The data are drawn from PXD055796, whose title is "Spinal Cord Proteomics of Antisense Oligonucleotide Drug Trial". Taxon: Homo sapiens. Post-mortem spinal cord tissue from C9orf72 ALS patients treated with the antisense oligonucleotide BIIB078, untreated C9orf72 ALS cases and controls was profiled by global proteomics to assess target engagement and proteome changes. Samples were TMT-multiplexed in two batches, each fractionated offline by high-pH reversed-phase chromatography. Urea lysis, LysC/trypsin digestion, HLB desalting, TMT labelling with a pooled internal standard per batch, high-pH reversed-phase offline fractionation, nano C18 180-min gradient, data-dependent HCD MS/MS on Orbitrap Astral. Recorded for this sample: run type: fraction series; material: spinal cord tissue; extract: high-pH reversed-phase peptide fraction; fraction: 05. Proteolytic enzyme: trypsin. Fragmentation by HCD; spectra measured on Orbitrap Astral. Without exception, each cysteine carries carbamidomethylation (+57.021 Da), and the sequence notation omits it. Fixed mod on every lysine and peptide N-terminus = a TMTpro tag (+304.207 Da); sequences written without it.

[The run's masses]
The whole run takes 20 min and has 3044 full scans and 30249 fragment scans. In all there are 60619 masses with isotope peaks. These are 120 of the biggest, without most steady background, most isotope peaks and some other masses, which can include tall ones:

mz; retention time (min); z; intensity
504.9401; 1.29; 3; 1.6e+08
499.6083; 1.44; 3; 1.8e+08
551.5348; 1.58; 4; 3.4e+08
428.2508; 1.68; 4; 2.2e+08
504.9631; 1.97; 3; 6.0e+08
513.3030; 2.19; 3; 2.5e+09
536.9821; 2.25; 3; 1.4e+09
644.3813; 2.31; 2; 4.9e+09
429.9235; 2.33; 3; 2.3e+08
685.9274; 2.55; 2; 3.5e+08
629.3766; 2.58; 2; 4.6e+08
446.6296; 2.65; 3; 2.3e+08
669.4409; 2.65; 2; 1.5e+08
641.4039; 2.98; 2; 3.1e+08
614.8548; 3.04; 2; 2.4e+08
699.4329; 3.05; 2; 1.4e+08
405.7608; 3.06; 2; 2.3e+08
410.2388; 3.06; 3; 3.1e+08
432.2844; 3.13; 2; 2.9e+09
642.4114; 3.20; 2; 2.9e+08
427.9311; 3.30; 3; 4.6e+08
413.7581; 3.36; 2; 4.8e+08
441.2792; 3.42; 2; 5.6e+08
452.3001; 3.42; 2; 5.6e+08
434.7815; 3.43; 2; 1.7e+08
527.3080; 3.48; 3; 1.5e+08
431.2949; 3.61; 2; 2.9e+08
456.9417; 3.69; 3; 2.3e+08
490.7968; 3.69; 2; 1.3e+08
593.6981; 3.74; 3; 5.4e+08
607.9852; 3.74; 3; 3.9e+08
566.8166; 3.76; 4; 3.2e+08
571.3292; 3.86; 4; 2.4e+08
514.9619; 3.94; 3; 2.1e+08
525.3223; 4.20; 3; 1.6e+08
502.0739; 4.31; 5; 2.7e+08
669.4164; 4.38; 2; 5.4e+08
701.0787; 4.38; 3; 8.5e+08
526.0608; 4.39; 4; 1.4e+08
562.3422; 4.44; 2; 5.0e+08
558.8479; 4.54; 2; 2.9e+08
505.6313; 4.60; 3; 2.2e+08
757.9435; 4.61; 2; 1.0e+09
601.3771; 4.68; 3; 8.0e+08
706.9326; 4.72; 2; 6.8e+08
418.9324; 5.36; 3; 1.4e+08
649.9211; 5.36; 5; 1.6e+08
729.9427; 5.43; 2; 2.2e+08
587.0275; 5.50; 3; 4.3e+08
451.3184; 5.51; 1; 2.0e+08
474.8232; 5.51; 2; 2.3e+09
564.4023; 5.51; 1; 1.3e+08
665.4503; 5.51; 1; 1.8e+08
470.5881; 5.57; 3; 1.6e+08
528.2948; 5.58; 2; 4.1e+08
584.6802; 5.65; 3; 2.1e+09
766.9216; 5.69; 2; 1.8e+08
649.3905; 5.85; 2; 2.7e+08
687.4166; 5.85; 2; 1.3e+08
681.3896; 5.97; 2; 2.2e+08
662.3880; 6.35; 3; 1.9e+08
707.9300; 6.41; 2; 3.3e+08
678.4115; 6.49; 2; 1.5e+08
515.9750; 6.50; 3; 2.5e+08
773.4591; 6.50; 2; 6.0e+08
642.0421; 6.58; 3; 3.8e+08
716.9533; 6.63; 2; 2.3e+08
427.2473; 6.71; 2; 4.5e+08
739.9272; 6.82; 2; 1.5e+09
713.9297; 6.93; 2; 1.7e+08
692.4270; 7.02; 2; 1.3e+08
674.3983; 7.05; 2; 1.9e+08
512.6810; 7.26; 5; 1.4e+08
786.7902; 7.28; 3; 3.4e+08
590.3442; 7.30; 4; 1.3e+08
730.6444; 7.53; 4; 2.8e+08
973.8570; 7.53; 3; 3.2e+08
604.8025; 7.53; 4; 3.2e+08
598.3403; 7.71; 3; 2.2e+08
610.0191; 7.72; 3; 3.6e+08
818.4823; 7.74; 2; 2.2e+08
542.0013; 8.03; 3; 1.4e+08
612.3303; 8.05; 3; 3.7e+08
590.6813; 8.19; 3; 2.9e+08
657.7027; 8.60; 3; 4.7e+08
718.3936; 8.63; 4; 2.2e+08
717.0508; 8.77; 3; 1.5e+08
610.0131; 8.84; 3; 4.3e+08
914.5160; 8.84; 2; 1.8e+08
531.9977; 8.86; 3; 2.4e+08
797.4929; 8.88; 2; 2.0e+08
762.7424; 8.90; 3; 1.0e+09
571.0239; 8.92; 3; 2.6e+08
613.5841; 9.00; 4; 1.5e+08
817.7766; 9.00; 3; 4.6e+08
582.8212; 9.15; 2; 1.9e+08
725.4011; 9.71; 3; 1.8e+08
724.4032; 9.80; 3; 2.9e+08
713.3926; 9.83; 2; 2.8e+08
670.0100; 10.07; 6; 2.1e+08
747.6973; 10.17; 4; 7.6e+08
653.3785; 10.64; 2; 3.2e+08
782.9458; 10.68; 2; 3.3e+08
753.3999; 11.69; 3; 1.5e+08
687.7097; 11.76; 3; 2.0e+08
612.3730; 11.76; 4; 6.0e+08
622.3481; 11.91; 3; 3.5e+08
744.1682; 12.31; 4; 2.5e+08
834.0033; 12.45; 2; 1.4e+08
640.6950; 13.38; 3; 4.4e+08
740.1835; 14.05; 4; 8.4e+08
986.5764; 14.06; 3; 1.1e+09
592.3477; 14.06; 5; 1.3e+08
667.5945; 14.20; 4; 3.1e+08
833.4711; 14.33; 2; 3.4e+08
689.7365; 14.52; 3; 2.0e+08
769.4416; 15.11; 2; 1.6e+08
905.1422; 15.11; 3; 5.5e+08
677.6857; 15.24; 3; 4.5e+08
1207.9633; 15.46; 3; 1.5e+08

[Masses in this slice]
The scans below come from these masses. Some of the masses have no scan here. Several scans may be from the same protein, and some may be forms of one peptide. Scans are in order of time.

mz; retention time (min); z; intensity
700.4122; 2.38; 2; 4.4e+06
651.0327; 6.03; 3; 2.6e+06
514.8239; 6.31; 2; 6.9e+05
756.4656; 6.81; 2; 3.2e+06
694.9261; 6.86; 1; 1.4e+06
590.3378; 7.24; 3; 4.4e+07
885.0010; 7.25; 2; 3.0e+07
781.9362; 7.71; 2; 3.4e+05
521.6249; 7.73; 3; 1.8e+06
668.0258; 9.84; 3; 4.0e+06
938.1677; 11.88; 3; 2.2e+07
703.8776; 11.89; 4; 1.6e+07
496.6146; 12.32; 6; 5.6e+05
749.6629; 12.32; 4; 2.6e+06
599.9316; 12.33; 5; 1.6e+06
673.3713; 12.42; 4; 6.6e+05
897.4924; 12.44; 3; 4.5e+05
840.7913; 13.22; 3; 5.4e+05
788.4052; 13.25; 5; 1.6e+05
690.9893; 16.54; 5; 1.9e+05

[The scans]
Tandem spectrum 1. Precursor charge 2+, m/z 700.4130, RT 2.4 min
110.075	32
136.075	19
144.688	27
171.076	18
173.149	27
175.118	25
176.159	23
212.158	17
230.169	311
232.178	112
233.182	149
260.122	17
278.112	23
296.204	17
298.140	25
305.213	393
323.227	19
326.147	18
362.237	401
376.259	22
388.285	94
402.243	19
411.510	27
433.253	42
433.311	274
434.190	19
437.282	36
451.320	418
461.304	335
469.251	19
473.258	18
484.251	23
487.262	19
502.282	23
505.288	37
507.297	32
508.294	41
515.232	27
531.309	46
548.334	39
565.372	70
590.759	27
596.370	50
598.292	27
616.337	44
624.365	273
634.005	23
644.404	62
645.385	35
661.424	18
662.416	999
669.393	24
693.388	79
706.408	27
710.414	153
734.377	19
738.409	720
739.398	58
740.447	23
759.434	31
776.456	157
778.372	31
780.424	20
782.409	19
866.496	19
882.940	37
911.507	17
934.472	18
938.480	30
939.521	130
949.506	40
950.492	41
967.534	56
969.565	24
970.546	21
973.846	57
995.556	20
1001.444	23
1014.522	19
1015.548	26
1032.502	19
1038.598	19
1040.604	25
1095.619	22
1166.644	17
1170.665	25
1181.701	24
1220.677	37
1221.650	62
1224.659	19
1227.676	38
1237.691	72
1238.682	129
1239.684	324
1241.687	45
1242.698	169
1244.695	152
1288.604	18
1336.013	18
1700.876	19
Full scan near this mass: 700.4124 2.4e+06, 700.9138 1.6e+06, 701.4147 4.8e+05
Leading candidate: GVYNPNK (99%)
From: Malate dehydrogenase, mitochondrial (MDH2, P40926)
Fragment matches: y3 = 662.416 | b4 = 738.409 | y1 = 451.320 | b1 = 362.237 | tag ion = 305.213 | b2 = 461.304 | a2 = 433.311 | b3 = 624.365 | y4 = 776.456 | a4 = 710.414 | y5 = 939.521 | y2 = 565.372 | y3-H2O = 644.404 | a3 = 596.370 | b6 = 949.506 | y2-NH3 = 548.334 | y3-NH3 = 645.385 | y4-NH3 = 759.434 | internal YN = 278.112 | immonium Y = 136.075 | y6 = 1038.598 | internal NPN = 326.147

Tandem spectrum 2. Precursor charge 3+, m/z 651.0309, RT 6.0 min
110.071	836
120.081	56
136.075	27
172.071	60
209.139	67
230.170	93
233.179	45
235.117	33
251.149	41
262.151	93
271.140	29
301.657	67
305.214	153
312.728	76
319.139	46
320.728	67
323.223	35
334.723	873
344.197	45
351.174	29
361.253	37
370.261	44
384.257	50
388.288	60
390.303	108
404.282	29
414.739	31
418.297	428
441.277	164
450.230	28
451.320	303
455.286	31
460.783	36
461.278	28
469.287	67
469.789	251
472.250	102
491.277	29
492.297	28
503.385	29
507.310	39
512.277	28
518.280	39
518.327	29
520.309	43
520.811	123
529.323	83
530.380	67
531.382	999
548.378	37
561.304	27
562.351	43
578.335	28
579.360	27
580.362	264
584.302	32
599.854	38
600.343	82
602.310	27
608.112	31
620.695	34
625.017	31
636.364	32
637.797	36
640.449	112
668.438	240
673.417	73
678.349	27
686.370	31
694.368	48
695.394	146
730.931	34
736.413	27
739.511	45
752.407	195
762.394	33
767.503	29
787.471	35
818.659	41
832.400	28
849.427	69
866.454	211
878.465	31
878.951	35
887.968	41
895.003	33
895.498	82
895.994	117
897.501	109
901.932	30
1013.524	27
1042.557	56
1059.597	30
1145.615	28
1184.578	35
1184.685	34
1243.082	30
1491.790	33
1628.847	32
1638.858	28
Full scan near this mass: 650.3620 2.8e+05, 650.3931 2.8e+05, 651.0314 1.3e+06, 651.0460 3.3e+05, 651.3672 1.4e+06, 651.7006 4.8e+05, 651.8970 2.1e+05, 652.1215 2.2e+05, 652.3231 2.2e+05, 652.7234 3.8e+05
Leading candidate: ILHVNGFNGDEK (99%)
From: Isoform 3 of Guanine nucleotide-binding protein G(s) subunit alpha isoforms short (GNAS, P63092-3)
Fragment matches: b2 = 531.382 | b3(2+) = 334.723 | immonium H = 110.071 | b1 = 418.297 | y1 = 451.320 | y2 = 580.362 | b6(2+) = 469.789 | b3 = 668.438 | y5 = 866.454 | y4 = 752.407 | b5(2+) = 441.277 | tag ion = 305.214 | y3 = 695.394 | a3 = 640.449 | a1 = 390.303 | b8(2+) = 600.343 | y5-NH3 = 849.427 | internal NG = 172.071 | immonium F = 120.081 | b4(2+) = 384.257 | internal NGF = 319.139 | a4 = 739.511 | y2-H2O = 562.351 | internal LH = 251.149 | b6-H2O(2+) = 460.783 | y8 = 1184.578 | b10(2+) = 686.370 | b4 = 767.503 | a2 = 503.385 | internal HVN = 351.174 | internal VNG = 271.140 | b6-NH3(2+) = 461.278 | y6 = 1013.524

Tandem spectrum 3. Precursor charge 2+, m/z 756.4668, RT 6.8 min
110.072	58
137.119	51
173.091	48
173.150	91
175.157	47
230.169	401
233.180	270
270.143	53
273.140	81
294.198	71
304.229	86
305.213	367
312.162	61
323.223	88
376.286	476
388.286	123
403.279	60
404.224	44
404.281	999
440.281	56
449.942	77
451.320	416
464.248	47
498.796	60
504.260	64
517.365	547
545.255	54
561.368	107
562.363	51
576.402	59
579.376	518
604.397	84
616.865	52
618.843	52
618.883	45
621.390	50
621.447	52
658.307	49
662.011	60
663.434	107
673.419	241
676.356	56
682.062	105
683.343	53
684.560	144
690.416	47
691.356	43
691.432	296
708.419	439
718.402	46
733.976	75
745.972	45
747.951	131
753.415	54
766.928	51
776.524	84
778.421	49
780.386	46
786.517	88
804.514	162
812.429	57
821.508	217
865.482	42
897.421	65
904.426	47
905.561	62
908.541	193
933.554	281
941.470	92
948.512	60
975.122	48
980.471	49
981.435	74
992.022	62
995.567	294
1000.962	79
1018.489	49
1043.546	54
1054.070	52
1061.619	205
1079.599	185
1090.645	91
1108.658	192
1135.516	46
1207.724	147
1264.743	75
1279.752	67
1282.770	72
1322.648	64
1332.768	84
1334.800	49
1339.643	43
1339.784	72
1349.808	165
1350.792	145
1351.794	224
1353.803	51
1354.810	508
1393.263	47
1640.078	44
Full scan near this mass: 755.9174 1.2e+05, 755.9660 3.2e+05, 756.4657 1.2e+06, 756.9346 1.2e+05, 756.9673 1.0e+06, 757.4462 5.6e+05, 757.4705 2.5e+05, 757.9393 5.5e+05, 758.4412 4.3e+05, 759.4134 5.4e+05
Leading candidate: VISSIEQK (50%) / VLSSIEQK (50%)
I/L variants: identical fragment masses.
From: 14-3-3 protein theta (YWHAQ, P27348) (or a close relative)
Fragment matches (first sequence): b1 = 404.281 | b2 = 517.365 | y2 = 579.376 | a1 = 376.286 | y3 = 708.419 | y1 = 451.320 | tag ion = 305.213 | b4 = 691.432 | y6 = 995.567 | b6 = 933.554 | b4-H2O = 673.419 | y4 = 821.508 | b7 = 1061.619 | y5 = 908.541 | y7 = 1108.658 | b5 = 804.514 | p-NH3(2+) = 747.951 | a4 = 663.434 | y2-H2O = 561.368 | y7-H2O = 1090.645 | b5-H2O = 786.517 | b3 = 604.397 | a5 = 776.524 | a6 = 905.561 | a3 = 576.402 | y3-H2O = 690.416

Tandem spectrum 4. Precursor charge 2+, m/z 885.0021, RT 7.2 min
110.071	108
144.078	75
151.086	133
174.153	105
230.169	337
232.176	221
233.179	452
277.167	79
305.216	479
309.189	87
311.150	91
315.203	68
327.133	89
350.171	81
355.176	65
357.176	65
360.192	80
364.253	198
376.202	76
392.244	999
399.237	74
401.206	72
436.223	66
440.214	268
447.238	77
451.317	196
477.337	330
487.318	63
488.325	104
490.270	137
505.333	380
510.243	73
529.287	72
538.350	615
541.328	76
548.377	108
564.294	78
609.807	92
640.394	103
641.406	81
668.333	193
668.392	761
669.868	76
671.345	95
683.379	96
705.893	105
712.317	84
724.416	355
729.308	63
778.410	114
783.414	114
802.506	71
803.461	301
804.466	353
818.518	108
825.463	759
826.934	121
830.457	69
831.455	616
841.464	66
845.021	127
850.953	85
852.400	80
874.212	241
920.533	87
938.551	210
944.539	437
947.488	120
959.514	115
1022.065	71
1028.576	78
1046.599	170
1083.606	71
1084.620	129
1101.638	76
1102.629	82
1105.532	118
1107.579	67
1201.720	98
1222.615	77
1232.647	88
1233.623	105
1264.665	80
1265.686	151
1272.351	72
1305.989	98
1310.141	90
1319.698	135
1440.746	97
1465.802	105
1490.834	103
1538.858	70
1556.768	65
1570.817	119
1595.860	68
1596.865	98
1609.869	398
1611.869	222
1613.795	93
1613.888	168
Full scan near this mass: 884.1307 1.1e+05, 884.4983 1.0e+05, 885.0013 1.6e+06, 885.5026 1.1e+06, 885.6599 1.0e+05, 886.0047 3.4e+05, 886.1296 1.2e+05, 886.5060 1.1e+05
Leading candidate: SIYYITGESK (99%)
From: Heat shock protein HSP 90-beta (HSP90AB1, P08238) (or a close relative)
Fragment matches: b1 = 392.244 | b3 = 668.392 | y5 = 825.463 | b4 = 831.455 | y2 = 538.350 | tag ion = 305.216 | b5 = 944.539 | b2 = 505.333 | y4 = 724.416 | a2 = 477.337 | a4 = 803.461 | internal IYY = 440.214 | y6 = 938.551 | a1 = 364.253 | y1 = 451.317 | a3 = 640.394 | y6-H2O = 920.533 | y8 = 1264.665 | internal ITGE = 401.206 | y7-H2O = 1083.606 | b2-H2O = 487.318

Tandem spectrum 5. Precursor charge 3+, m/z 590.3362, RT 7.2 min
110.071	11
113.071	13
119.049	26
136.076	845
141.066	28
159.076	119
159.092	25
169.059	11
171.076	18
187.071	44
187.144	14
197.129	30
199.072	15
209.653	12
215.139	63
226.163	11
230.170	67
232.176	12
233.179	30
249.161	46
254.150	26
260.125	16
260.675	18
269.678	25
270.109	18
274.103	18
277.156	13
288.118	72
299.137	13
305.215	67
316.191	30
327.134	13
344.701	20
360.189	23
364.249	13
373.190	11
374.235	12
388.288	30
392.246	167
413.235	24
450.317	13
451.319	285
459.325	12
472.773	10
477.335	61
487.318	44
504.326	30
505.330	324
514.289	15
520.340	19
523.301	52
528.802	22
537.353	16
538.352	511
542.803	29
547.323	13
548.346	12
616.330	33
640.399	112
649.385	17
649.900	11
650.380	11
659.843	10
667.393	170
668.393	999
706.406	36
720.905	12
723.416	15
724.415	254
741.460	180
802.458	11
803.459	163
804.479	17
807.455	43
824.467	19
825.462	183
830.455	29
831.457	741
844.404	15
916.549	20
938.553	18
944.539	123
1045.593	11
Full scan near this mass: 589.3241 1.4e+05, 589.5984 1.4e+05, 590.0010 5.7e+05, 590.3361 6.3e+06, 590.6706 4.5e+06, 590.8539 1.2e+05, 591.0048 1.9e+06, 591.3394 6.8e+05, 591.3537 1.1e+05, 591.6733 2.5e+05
Same neutral mass as scan 4, at another charge and at about the same time. The peaks in common include scan 4's b3, b4, b5, y1, y2, y4, y5 and y6.
Leading candidate: SIYYITGESK (99%)
From: Heat shock protein HSP 90-beta (HSP90AB1, P08238) (or a close relative)
Fragment matches: b3 = 668.393 | immonium Y = 136.076 | b4 = 831.457 | y2 = 538.352 | b2 = 505.330 | y1 = 451.319 | y4 = 724.415 | y5 = 825.462 | y3 = 667.393 | b1 = 392.246 | a4 = 803.459 | b5 = 944.539 | internal TG = 159.076 | a3 = 640.399 | internal TGE = 288.118 | tag ion = 305.215 | internal IT = 215.139 | a2 = 477.335 | internal IY-CO = 249.161 | internal GE = 187.071 | b2-H2O = 487.318 | y5-H2O = 807.455 | y4-H2O = 706.406 | internal IT-H2O = 197.129 | internal TG-H2O = 141.066 | y2(2+) = 269.678 | y5(2+) = 413.235 | a5 = 916.549 | y2-H2O = 520.340 | internal GES = 274.103 | y6 = 938.553 | y2-H2O(2+) = 260.675 | internal TGE-H2O = 270.109 | y3-H2O = 649.385 | internal IT-CO = 187.144 | internal IY = 277.156 | a1 = 364.249 | internal YY = 327.134 | internal YY-CO = 299.137 | b3-H2O = 650.380 | b6 = 1045.593 | internal GE-H2O = 169.059 | y1(2+) = 226.163

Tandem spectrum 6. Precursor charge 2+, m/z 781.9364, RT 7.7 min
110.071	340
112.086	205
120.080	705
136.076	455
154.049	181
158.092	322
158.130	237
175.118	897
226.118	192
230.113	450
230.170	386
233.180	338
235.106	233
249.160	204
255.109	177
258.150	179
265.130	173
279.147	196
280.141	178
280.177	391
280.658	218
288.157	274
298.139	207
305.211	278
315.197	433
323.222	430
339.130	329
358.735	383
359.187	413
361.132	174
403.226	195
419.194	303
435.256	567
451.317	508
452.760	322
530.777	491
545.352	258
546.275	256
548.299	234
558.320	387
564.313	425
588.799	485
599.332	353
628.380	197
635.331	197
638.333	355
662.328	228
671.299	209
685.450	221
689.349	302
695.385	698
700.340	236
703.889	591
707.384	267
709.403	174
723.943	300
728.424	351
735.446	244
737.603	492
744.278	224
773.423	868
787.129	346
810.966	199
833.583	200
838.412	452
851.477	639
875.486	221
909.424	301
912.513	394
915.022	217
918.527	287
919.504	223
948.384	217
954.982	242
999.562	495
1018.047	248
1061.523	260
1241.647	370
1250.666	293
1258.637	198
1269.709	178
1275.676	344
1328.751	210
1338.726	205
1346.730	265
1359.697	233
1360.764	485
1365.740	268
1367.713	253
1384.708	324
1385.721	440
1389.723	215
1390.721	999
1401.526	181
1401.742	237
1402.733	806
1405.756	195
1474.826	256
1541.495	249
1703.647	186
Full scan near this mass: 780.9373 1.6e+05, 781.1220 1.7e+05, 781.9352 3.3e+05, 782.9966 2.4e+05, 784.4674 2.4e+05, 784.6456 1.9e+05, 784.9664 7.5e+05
Leading candidate: YFIRDEFLR (90%)
From: Isoform 3 of Guanine nucleotide-binding protein G(s) subunit alpha isoforms short (GNAS, P63092-3) (or a close relative)
Fragment matches: y1 = 175.118 | p-NH3(2+) = 773.423 | immonium F = 120.080 | b5 = 999.562 | immonium Y = 136.076 | y4 = 564.313 | b7(2+) = 638.333 | b3 = 728.424 | b7 = 1275.676 | y1-NH3 = 158.092 | tag ion = 305.211 | y8(2+) = 548.299 | immonium R-NH3 = 112.086 | b7-NH3 = 1258.637

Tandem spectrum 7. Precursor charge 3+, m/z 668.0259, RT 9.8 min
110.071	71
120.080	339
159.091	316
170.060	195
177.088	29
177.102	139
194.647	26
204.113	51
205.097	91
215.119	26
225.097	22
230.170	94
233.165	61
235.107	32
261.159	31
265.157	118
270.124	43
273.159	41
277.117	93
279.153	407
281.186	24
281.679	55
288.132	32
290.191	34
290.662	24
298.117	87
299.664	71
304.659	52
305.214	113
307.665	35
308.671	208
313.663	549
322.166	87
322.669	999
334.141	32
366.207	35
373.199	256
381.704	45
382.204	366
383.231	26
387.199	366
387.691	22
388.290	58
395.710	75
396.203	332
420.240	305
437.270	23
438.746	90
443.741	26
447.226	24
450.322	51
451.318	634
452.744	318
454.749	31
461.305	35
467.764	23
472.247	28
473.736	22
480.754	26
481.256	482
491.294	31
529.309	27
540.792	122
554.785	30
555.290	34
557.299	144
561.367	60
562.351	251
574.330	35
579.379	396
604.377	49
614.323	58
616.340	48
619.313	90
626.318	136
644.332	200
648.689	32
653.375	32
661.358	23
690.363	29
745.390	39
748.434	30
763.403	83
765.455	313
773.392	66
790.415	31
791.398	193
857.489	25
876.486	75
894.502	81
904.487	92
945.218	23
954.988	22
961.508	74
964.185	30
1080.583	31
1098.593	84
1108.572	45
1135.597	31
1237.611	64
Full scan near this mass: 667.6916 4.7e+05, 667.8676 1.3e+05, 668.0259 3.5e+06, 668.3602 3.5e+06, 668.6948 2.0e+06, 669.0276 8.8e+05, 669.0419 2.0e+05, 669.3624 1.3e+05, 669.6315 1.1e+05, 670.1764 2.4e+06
Leading candidate: DHSFLGFEWQK (99%)
From: Src kinase-associated phosphoprotein 2 (SKAP2, O75563)
Fragment matches: b3(2+) = 322.669 | y1 = 451.318 | b3-H2O(2+) = 313.663 | b6(2+) = 481.256 | b2(2+) = 279.153 | y2 = 579.379 | b4-H2O(2+) = 387.199 | immonium F = 120.080 | b4(2+) = 396.203 | b5(2+) = 452.744 | immonium W = 159.091 | y3 = 765.455 | b1 = 420.240 | y2-NH3 = 562.351 | b3 = 644.332 | b4 = 791.398 | b2 = 557.299 | internal GF-CO = 177.102 | b3-H2O = 626.318 | y6-H2O(2+) = 540.792 | tag ion = 305.214 | internal FE = 277.117 | b5 = 904.487 | internal GF = 205.097 | y4-H2O(2+) = 438.746 | b8(2+) = 619.313 | y6 = 1098.593 | a4 = 763.403 | y4 = 894.502 | y4-H2O = 876.486 | b6 = 961.508 | immonium H = 110.071 | b4-H2O = 773.392 | b8 = 1237.611 | internal FL-CO = 233.165 | y2-H2O = 561.367 | y2-NH3(2+) = 281.679 | a3 = 616.340 | b7 = 1108.572 | b7(2+)+i = 555.290 | y2(2+) = 290.191 | internal SF = 235.107 | internal GFE = 334.141 | internal FL = 261.159 | y6-H2O = 1080.583 | b7(2+) = 554.785 | y3-NH3 = 748.434 | b6-H2O(2+) = 472.247 | a2 = 529.309 | b5-H2O(2+) = 443.741 | y3(2+) = 383.231 | internal LGFE = 447.226 | internal HS = 225.097

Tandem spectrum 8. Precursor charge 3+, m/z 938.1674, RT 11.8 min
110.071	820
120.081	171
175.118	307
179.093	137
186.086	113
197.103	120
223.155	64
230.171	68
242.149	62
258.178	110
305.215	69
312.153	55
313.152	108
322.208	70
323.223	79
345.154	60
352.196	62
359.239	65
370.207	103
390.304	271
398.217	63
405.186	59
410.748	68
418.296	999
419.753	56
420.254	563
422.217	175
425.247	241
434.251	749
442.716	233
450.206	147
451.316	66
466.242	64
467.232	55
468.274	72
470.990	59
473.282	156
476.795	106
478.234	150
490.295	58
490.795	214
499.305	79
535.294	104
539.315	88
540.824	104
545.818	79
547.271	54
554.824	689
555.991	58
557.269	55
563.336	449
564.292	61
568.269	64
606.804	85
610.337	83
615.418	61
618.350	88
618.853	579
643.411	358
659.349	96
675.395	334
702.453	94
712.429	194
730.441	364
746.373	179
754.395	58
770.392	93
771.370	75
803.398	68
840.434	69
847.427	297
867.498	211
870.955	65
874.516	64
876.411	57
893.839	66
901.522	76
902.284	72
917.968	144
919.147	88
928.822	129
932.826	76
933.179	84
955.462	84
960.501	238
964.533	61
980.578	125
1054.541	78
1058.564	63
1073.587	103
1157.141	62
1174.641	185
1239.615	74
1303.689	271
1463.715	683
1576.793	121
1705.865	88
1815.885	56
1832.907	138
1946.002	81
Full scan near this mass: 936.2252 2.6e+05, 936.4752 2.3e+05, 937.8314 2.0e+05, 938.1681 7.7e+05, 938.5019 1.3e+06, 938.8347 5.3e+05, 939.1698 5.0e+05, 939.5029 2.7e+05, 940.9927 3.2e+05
Leading candidate: IPQSHIQQICETILTSGENLAR (99%)
From: Glutathione S-transferase LANCL1 (LANCL1, O43813)
Fragment matches: b1 = 418.296 | immonium H = 110.071 | b5(2+) = 434.251 | b7(2+) = 554.824 | y13 = 1463.715 | b8(2+) = 618.853 | b4 = 730.441 | b3 = 643.411 | b9(2+) = 675.395 | y1 = 175.118 | y8 = 847.427 | y12 = 1303.689 | a1 = 390.304 | b5-H2O(2+) = 425.247 | y9 = 960.501 | b6(2+) = 490.795 | b5 = 867.498 | b4-H2O = 712.429 | y11 = 1174.641 | y7 = 746.373 | y4 = 473.282 | internal PQSH = 450.206 | y16 = 1832.907 | b6 = 980.578 | y14 = 1576.793 | internal PQS = 313.152 | y10 = 1073.587 | internal IQQ = 370.207 | y6 = 659.349 | b8-NH3(2+) = 610.337 | y17 = 1946.002 | b7-H2O(2+) = 545.818 | tag ion = 305.215 | y3 = 359.239 | internal QSHI = 466.242 | internal IQ = 242.149 | a3 = 615.418 | y16-NH3 = 1815.885

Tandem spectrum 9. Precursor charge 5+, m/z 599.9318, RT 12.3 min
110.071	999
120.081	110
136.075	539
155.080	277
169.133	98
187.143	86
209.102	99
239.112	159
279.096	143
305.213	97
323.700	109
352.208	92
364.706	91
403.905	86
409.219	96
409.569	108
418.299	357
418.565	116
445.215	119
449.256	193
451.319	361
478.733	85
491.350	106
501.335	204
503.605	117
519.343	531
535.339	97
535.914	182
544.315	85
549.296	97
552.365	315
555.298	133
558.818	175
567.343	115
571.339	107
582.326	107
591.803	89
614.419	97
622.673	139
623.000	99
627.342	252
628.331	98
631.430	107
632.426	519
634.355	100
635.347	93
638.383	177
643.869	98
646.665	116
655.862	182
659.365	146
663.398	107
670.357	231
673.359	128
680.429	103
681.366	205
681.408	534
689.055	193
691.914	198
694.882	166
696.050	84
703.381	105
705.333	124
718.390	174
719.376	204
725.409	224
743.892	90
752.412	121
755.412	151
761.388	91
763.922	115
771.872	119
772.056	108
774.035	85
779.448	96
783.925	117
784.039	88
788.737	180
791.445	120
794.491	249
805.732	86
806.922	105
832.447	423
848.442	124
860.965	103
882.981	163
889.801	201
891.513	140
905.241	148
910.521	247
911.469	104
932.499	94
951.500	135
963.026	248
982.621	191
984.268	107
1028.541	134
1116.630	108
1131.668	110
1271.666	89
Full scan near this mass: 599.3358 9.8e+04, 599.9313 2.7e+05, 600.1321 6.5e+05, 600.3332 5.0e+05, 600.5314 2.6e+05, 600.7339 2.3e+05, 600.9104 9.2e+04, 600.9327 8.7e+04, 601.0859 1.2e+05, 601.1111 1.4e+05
Leading candidate: LTLYDIAHTPGVAADLSHIETK and a sodium ion in place of a proton (+21.982 Da), position not fixed by the fragments (90%)
From: Malate dehydrogenase, mitochondrial (MDH2, P40926)
Fragment matches: immonium H = 110.071 | immonium Y = 136.075 | y3 = 681.408 | b2 = 519.343 | b3 = 632.426 | y13(2+) = 832.447 | y1 = 451.319 | b1 = 418.299 | y2 = 552.365 | internal PG = 155.080 | y4 = 794.491 | b5 = 910.521 | y9(2+) = 670.357 | b2-H2O = 501.335 | y19(3+) = 788.737 | y14(2+) = 882.981 | internal HT = 239.112 | y11(2+) = 755.412 | internal YD = 279.096 | y15(2+) = 951.500 | y13(3+) = 555.298 | y12(2+) = 783.925 | y7 = 1131.668 | y3-H2O = 663.398 | a2 = 491.350 | internal AH = 209.102 | y2-NH3 = 535.339 | b3-H2O = 614.419 | tag ion = 305.213 | y17(3+) = 696.050

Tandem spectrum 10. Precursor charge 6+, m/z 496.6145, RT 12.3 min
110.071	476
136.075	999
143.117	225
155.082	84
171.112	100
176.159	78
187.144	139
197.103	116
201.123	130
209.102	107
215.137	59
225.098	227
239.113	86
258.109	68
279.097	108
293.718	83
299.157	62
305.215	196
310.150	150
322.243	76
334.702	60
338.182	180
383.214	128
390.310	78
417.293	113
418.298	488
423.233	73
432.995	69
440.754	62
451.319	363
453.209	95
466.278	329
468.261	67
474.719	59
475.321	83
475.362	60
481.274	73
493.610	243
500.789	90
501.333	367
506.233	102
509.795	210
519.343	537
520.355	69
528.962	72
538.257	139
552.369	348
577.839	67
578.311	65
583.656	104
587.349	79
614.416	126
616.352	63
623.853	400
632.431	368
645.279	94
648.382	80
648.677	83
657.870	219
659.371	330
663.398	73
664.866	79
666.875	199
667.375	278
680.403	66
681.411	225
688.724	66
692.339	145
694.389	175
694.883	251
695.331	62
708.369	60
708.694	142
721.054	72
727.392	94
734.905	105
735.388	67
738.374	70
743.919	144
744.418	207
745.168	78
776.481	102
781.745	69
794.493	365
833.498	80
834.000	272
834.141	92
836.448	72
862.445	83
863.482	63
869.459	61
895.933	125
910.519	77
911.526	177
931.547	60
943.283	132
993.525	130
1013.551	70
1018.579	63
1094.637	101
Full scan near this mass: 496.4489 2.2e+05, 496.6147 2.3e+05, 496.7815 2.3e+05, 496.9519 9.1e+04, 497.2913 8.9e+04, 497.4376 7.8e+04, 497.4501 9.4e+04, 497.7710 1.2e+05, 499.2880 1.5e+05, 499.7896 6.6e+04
Leading candidate: LTLYDIAHTPGVAADLSHIETK as its M+1 isotope (99%)
From: Malate dehydrogenase, mitochondrial (MDH2, P40926)
Fragment matches: immonium Y = 136.075 | b2 = 519.343 | b1 = 418.298 | immonium H = 110.071 | y8(2+) = 623.853 | b3 = 632.431 | b2-H2O = 501.333 | y4 = 794.493 | y1 = 451.319 | y2 = 552.369 | y9(2+) = 659.371 | y5(2+) = 466.278 | b9(2+)+i = 667.375 | y10(2+) = 694.883 | p-NH3(6+) = 493.610 | internal SH = 225.098 | y3 = 681.411 | internal VA-CO = 143.117 | b9-H2O(2+) = 657.870 | y6(2+) = 509.795 | y11(2+) = 744.418 | b9(2+) = 666.875 | tag ion = 305.215 | internal LSH = 338.182 | b5+i = 911.526 | internal AHT = 310.150 | b11(2+) = 743.919 | internal TL-CO = 187.144 | internal LS = 201.123 | b3-H2O = 614.416 | internal SH-CO = 197.103 | internal YD = 279.097 | internal AH = 209.102 | b11-H2O(2+) = 734.905 | y4-H2O = 776.481 | b7 = 1094.637 | internal VA = 171.112 | internal DLSH = 453.209 | b18(3+) = 727.392 | y6-H2O(2+) = 500.789 | internal HT = 239.113 | internal PG = 155.082 | a1 = 390.310 | b5 = 910.519 | internal IAHT = 423.233 | y3-H2O = 663.398 | internal AAD = 258.109 | y17(3+) = 688.724 | y14-NH3(2+) = 863.482 | b8(2+) = 616.352 | y6 = 1018.579 | y5 = 931.547 | internal TL = 215.137

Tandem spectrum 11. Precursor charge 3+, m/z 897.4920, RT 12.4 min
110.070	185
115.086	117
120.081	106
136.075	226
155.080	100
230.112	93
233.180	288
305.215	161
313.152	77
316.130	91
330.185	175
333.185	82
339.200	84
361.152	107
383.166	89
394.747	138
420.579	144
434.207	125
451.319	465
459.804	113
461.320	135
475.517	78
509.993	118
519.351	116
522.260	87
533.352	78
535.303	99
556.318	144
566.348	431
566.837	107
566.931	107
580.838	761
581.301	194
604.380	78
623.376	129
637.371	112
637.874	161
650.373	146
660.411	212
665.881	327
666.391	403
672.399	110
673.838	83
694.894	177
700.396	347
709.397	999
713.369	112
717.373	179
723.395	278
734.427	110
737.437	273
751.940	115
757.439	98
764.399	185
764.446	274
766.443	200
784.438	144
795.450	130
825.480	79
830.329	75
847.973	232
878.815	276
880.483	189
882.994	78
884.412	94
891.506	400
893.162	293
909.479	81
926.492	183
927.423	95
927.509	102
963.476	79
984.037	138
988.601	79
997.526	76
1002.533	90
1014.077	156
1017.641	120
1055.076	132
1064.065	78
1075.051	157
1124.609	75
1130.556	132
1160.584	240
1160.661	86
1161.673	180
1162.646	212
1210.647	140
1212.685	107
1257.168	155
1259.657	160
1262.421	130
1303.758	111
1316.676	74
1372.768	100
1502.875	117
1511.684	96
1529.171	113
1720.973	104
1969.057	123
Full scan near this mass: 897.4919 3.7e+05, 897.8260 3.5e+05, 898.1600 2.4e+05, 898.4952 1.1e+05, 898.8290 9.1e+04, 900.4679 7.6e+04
Leading candidate: RDLVLSGDLGSLYAMTQDK (99%)
From: Plexin-B2 (PLXNB2, O15031)
Fragment matches: b11(2+) = 709.397 | b8(2+) = 580.838 | y1 = 451.319 | y2 = 566.348 | p-H2O(3+) = 891.506 | b11-H2O(2+) = 700.396 | b10(2+) = 665.881 | y7 = 1160.584 | immonium Y = 136.075 | y5 = 926.492 | b9(2+)+i = 637.874 | tag ion = 305.215 | b4(2+) = 394.747 | b1 = 461.320 | y4 = 795.450 | b9(2+) = 637.371 | b3-NH3 = 672.399 | internal MTQ = 361.152 | b12-NH3(2+) = 757.439 | b8 = 1160.661 | y3-NH3(2+) = 339.200 | y5-NH3 = 909.479 | b6 = 988.601 | b14(2+) = 882.994 | y6 = 997.526

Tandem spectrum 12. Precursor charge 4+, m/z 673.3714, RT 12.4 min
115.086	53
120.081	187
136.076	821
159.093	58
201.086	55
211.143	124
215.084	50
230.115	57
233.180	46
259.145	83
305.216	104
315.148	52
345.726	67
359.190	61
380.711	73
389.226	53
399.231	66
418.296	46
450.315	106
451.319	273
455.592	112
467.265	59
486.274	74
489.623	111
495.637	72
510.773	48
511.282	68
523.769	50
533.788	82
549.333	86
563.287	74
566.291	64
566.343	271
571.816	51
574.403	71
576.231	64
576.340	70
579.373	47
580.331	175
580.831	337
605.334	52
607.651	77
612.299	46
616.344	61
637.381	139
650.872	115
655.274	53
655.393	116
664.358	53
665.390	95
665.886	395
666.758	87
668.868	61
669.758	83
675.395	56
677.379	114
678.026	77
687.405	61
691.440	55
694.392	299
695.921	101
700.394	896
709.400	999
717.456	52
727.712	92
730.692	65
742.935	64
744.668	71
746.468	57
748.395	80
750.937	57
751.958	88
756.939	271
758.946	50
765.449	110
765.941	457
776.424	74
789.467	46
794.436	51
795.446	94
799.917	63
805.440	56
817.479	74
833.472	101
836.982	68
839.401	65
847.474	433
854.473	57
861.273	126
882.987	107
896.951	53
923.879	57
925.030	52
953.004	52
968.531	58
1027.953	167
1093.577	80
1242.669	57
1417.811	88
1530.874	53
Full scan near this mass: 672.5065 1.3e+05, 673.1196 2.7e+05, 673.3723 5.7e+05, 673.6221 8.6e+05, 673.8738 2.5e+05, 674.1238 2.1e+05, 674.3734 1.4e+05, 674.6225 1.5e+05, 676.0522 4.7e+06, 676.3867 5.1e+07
Same neutral mass as scan 11, at another charge and at about the same time. Shared peaks include scan 11's b8(2+), b9(2+), b10(2+), b11(2+), b14(2+), y1, y2 and y4.
Leading candidate: RDLVLSGDLGSLYAMTQDK (99%)
From: Plexin-B2 (PLXNB2, O15031)
Fragment matches: b11(2+) = 709.400 | b11-H2O(2+) = 700.394 | immonium Y = 136.076 | b12(2+) = 765.941 | b13(2+) = 847.474 | b10(2+) = 665.886 | b8(2+) = 580.831 | y1 = 451.319 | b12-H2O(2+) = 756.939 | y2 = 566.343 | b9(2+) = 637.381 | y3-NH3 = 677.379 | b14(2+) = 882.987 | tag ion = 305.216 | y4 = 795.446 | b11 = 1417.811 | b2 = 576.340 | p-H2O(4+) = 668.868 | internal TQ = 230.115 | b12 = 1530.874 | y4-H2O(2+) = 389.226

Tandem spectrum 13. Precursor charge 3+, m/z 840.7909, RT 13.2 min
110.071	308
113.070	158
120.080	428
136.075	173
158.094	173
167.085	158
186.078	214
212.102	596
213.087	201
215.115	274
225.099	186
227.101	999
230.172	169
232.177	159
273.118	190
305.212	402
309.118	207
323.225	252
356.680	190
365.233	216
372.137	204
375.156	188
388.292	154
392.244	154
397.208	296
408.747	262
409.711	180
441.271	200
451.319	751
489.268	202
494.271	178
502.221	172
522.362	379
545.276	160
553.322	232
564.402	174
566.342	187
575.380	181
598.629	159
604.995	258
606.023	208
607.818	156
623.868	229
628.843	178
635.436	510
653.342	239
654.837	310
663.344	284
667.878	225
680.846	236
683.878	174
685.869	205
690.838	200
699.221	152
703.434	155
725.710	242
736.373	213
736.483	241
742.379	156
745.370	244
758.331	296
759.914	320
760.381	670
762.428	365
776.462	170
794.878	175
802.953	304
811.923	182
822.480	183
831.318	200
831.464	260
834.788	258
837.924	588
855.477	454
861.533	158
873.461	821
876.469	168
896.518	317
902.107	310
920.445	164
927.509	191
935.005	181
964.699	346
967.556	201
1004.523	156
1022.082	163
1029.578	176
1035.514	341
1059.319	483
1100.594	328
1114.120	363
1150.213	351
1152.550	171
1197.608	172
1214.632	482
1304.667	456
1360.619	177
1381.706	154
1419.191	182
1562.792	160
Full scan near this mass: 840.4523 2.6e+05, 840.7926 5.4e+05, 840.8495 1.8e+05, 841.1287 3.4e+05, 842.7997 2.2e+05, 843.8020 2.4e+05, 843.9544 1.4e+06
Leading candidate: YYEILNNPELACTLAK (99%)
From: 14-3-3 protein theta (YWHAQ, P27348)
Fragment matches: b4 = 873.461 | y1 = 451.319 | b3 = 760.381 | y3 = 635.436 | b7 = 1214.632 | tag ion = 305.212 | y2 = 522.362 | b6 = 1100.594 | y5 = 896.518 | p-H2O(3+) = 834.788 | y4 = 736.483 | y6 = 967.556 | immonium Y = 136.075 | b7-NH3 = 1197.608 | b3-H2O = 742.379

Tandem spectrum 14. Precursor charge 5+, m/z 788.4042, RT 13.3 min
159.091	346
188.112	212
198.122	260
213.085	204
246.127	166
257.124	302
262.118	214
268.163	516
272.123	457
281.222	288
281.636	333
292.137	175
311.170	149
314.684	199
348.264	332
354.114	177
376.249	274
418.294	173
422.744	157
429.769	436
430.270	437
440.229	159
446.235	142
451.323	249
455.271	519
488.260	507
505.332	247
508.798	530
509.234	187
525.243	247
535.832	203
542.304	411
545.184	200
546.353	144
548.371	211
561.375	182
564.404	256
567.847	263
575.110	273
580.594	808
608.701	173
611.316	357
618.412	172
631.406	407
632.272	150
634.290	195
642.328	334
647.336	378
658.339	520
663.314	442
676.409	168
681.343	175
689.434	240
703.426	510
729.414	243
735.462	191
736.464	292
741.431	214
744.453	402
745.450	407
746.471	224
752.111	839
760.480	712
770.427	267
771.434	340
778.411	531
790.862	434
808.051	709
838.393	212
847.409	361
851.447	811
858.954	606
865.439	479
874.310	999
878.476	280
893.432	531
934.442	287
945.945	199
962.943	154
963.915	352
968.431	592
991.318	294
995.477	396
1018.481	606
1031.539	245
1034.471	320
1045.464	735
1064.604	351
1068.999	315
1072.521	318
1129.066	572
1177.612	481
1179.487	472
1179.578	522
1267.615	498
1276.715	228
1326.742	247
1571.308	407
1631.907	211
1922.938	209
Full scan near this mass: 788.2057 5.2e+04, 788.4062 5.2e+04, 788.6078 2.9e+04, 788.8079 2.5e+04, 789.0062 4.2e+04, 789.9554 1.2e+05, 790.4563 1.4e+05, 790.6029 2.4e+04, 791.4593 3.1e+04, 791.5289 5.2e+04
Leading candidate: unassigned

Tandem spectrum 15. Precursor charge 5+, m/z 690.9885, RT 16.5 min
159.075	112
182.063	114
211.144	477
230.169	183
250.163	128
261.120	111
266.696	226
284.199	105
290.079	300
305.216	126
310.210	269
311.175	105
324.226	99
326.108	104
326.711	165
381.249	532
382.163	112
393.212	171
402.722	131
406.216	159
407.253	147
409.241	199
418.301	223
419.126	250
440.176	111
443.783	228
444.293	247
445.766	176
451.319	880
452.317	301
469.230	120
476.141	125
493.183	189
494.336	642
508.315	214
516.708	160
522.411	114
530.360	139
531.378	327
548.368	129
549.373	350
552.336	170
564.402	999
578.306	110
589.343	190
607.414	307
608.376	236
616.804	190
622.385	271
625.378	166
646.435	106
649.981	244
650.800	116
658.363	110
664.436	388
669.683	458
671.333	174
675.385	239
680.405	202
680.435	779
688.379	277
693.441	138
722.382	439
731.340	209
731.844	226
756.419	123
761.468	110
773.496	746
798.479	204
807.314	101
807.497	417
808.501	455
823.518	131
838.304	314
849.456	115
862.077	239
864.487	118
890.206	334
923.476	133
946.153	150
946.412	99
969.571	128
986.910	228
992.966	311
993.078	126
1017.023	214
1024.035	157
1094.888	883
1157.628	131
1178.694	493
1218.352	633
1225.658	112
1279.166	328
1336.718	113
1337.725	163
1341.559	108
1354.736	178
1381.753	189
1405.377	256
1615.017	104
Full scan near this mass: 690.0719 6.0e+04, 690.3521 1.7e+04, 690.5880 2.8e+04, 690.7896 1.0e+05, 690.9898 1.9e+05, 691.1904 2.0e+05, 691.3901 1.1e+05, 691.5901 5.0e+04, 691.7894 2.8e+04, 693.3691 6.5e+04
Leading candidate: LLNQLQYCEEAGIPLVAIIGEQELK as its M+1 isotope (90%)
From: Histidine--tRNA ligase, cytoplasmic (HARS1, P12081)
Fragment matches: y2 = 564.402 | y1 = 451.319 | b4 = 773.496 | y12(2+) = 807.497 | b2 = 531.378 | y8-H2O(2+) = 608.376 | b1 = 418.301 | y12-H2O(2+) = 798.479 | b8 = 1337.725 | y3 = 693.441 | tag ion = 305.216

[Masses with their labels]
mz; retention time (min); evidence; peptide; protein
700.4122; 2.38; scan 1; GVYNPNK; MDH2
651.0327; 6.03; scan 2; ILHVNGFNGDEK; GNAS
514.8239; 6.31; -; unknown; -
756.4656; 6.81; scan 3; VISSIEQK (I or L uncertain); YWHAQ (or a close relative)
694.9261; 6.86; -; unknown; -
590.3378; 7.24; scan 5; SIYYITGESK; HSP90AB1 (or a close relative)
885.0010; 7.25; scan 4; SIYYITGESK; HSP90AB1 (or a close relative)
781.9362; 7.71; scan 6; YFIRDEFLR; GNAS (or a close relative)
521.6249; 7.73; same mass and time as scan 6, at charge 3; YFIRDEFLR; GNAS (or a close relative)
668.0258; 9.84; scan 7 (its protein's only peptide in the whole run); DHSFLGFEWQK; SKAP2 (rests on one peptide)
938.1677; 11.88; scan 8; IPQSHIQQICETILTSGENLAR; LANCL1
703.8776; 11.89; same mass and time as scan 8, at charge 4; IPQSHIQQICETILTSGENLAR; LANCL1
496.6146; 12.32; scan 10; LTLYDIAHTPGVAADLSHIETK as its M+1 isotope; MDH2
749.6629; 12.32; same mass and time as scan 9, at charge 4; LTLYDIAHTPGVAADLSHIETK, carrying a sodium ion in place of a proton (+21.982 Da) at an undetermined site; MDH2
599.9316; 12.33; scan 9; LTLYDIAHTPGVAADLSHIETK and a sodium ion in place of a proton (+21.982 Da), position not fixed by the fragments; MDH2
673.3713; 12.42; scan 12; RDLVLSGDLGSLYAMTQDK; PLXNB2
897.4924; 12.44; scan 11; RDLVLSGDLGSLYAMTQDK; PLXNB2
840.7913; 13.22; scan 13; YYEILNNPELACTLAK; YWHAQ
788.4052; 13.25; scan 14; unknown; -
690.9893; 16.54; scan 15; LLNQLQYCEEAGIPLVAIIGEQELK as its M+1 isotope; HARS1

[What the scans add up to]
- Scans 1, 9 and 10: 2 peptides of Malate dehydrogenase, mitochondrial (MDH2, P40926). These scans cover residues 53-74 and 159-165 of its 338 residues.
- Scans 2 and 6: 2 peptides of Isoform 3 of Guanine nucleotide-binding protein G(s) subunit alpha isoforms short (GNAS, P63092-3). These scans cover residues 62-73 and 324-332 of its 379 residues. 1 of the peptides could also come from a close relative.
- Scans 3 and 13: 2 peptides of 14-3-3 protein theta (YWHAQ, P27348). These scans cover residues 61-68 and 178-193 of its 245 residues. 1 of the peptides could also come from a close relative.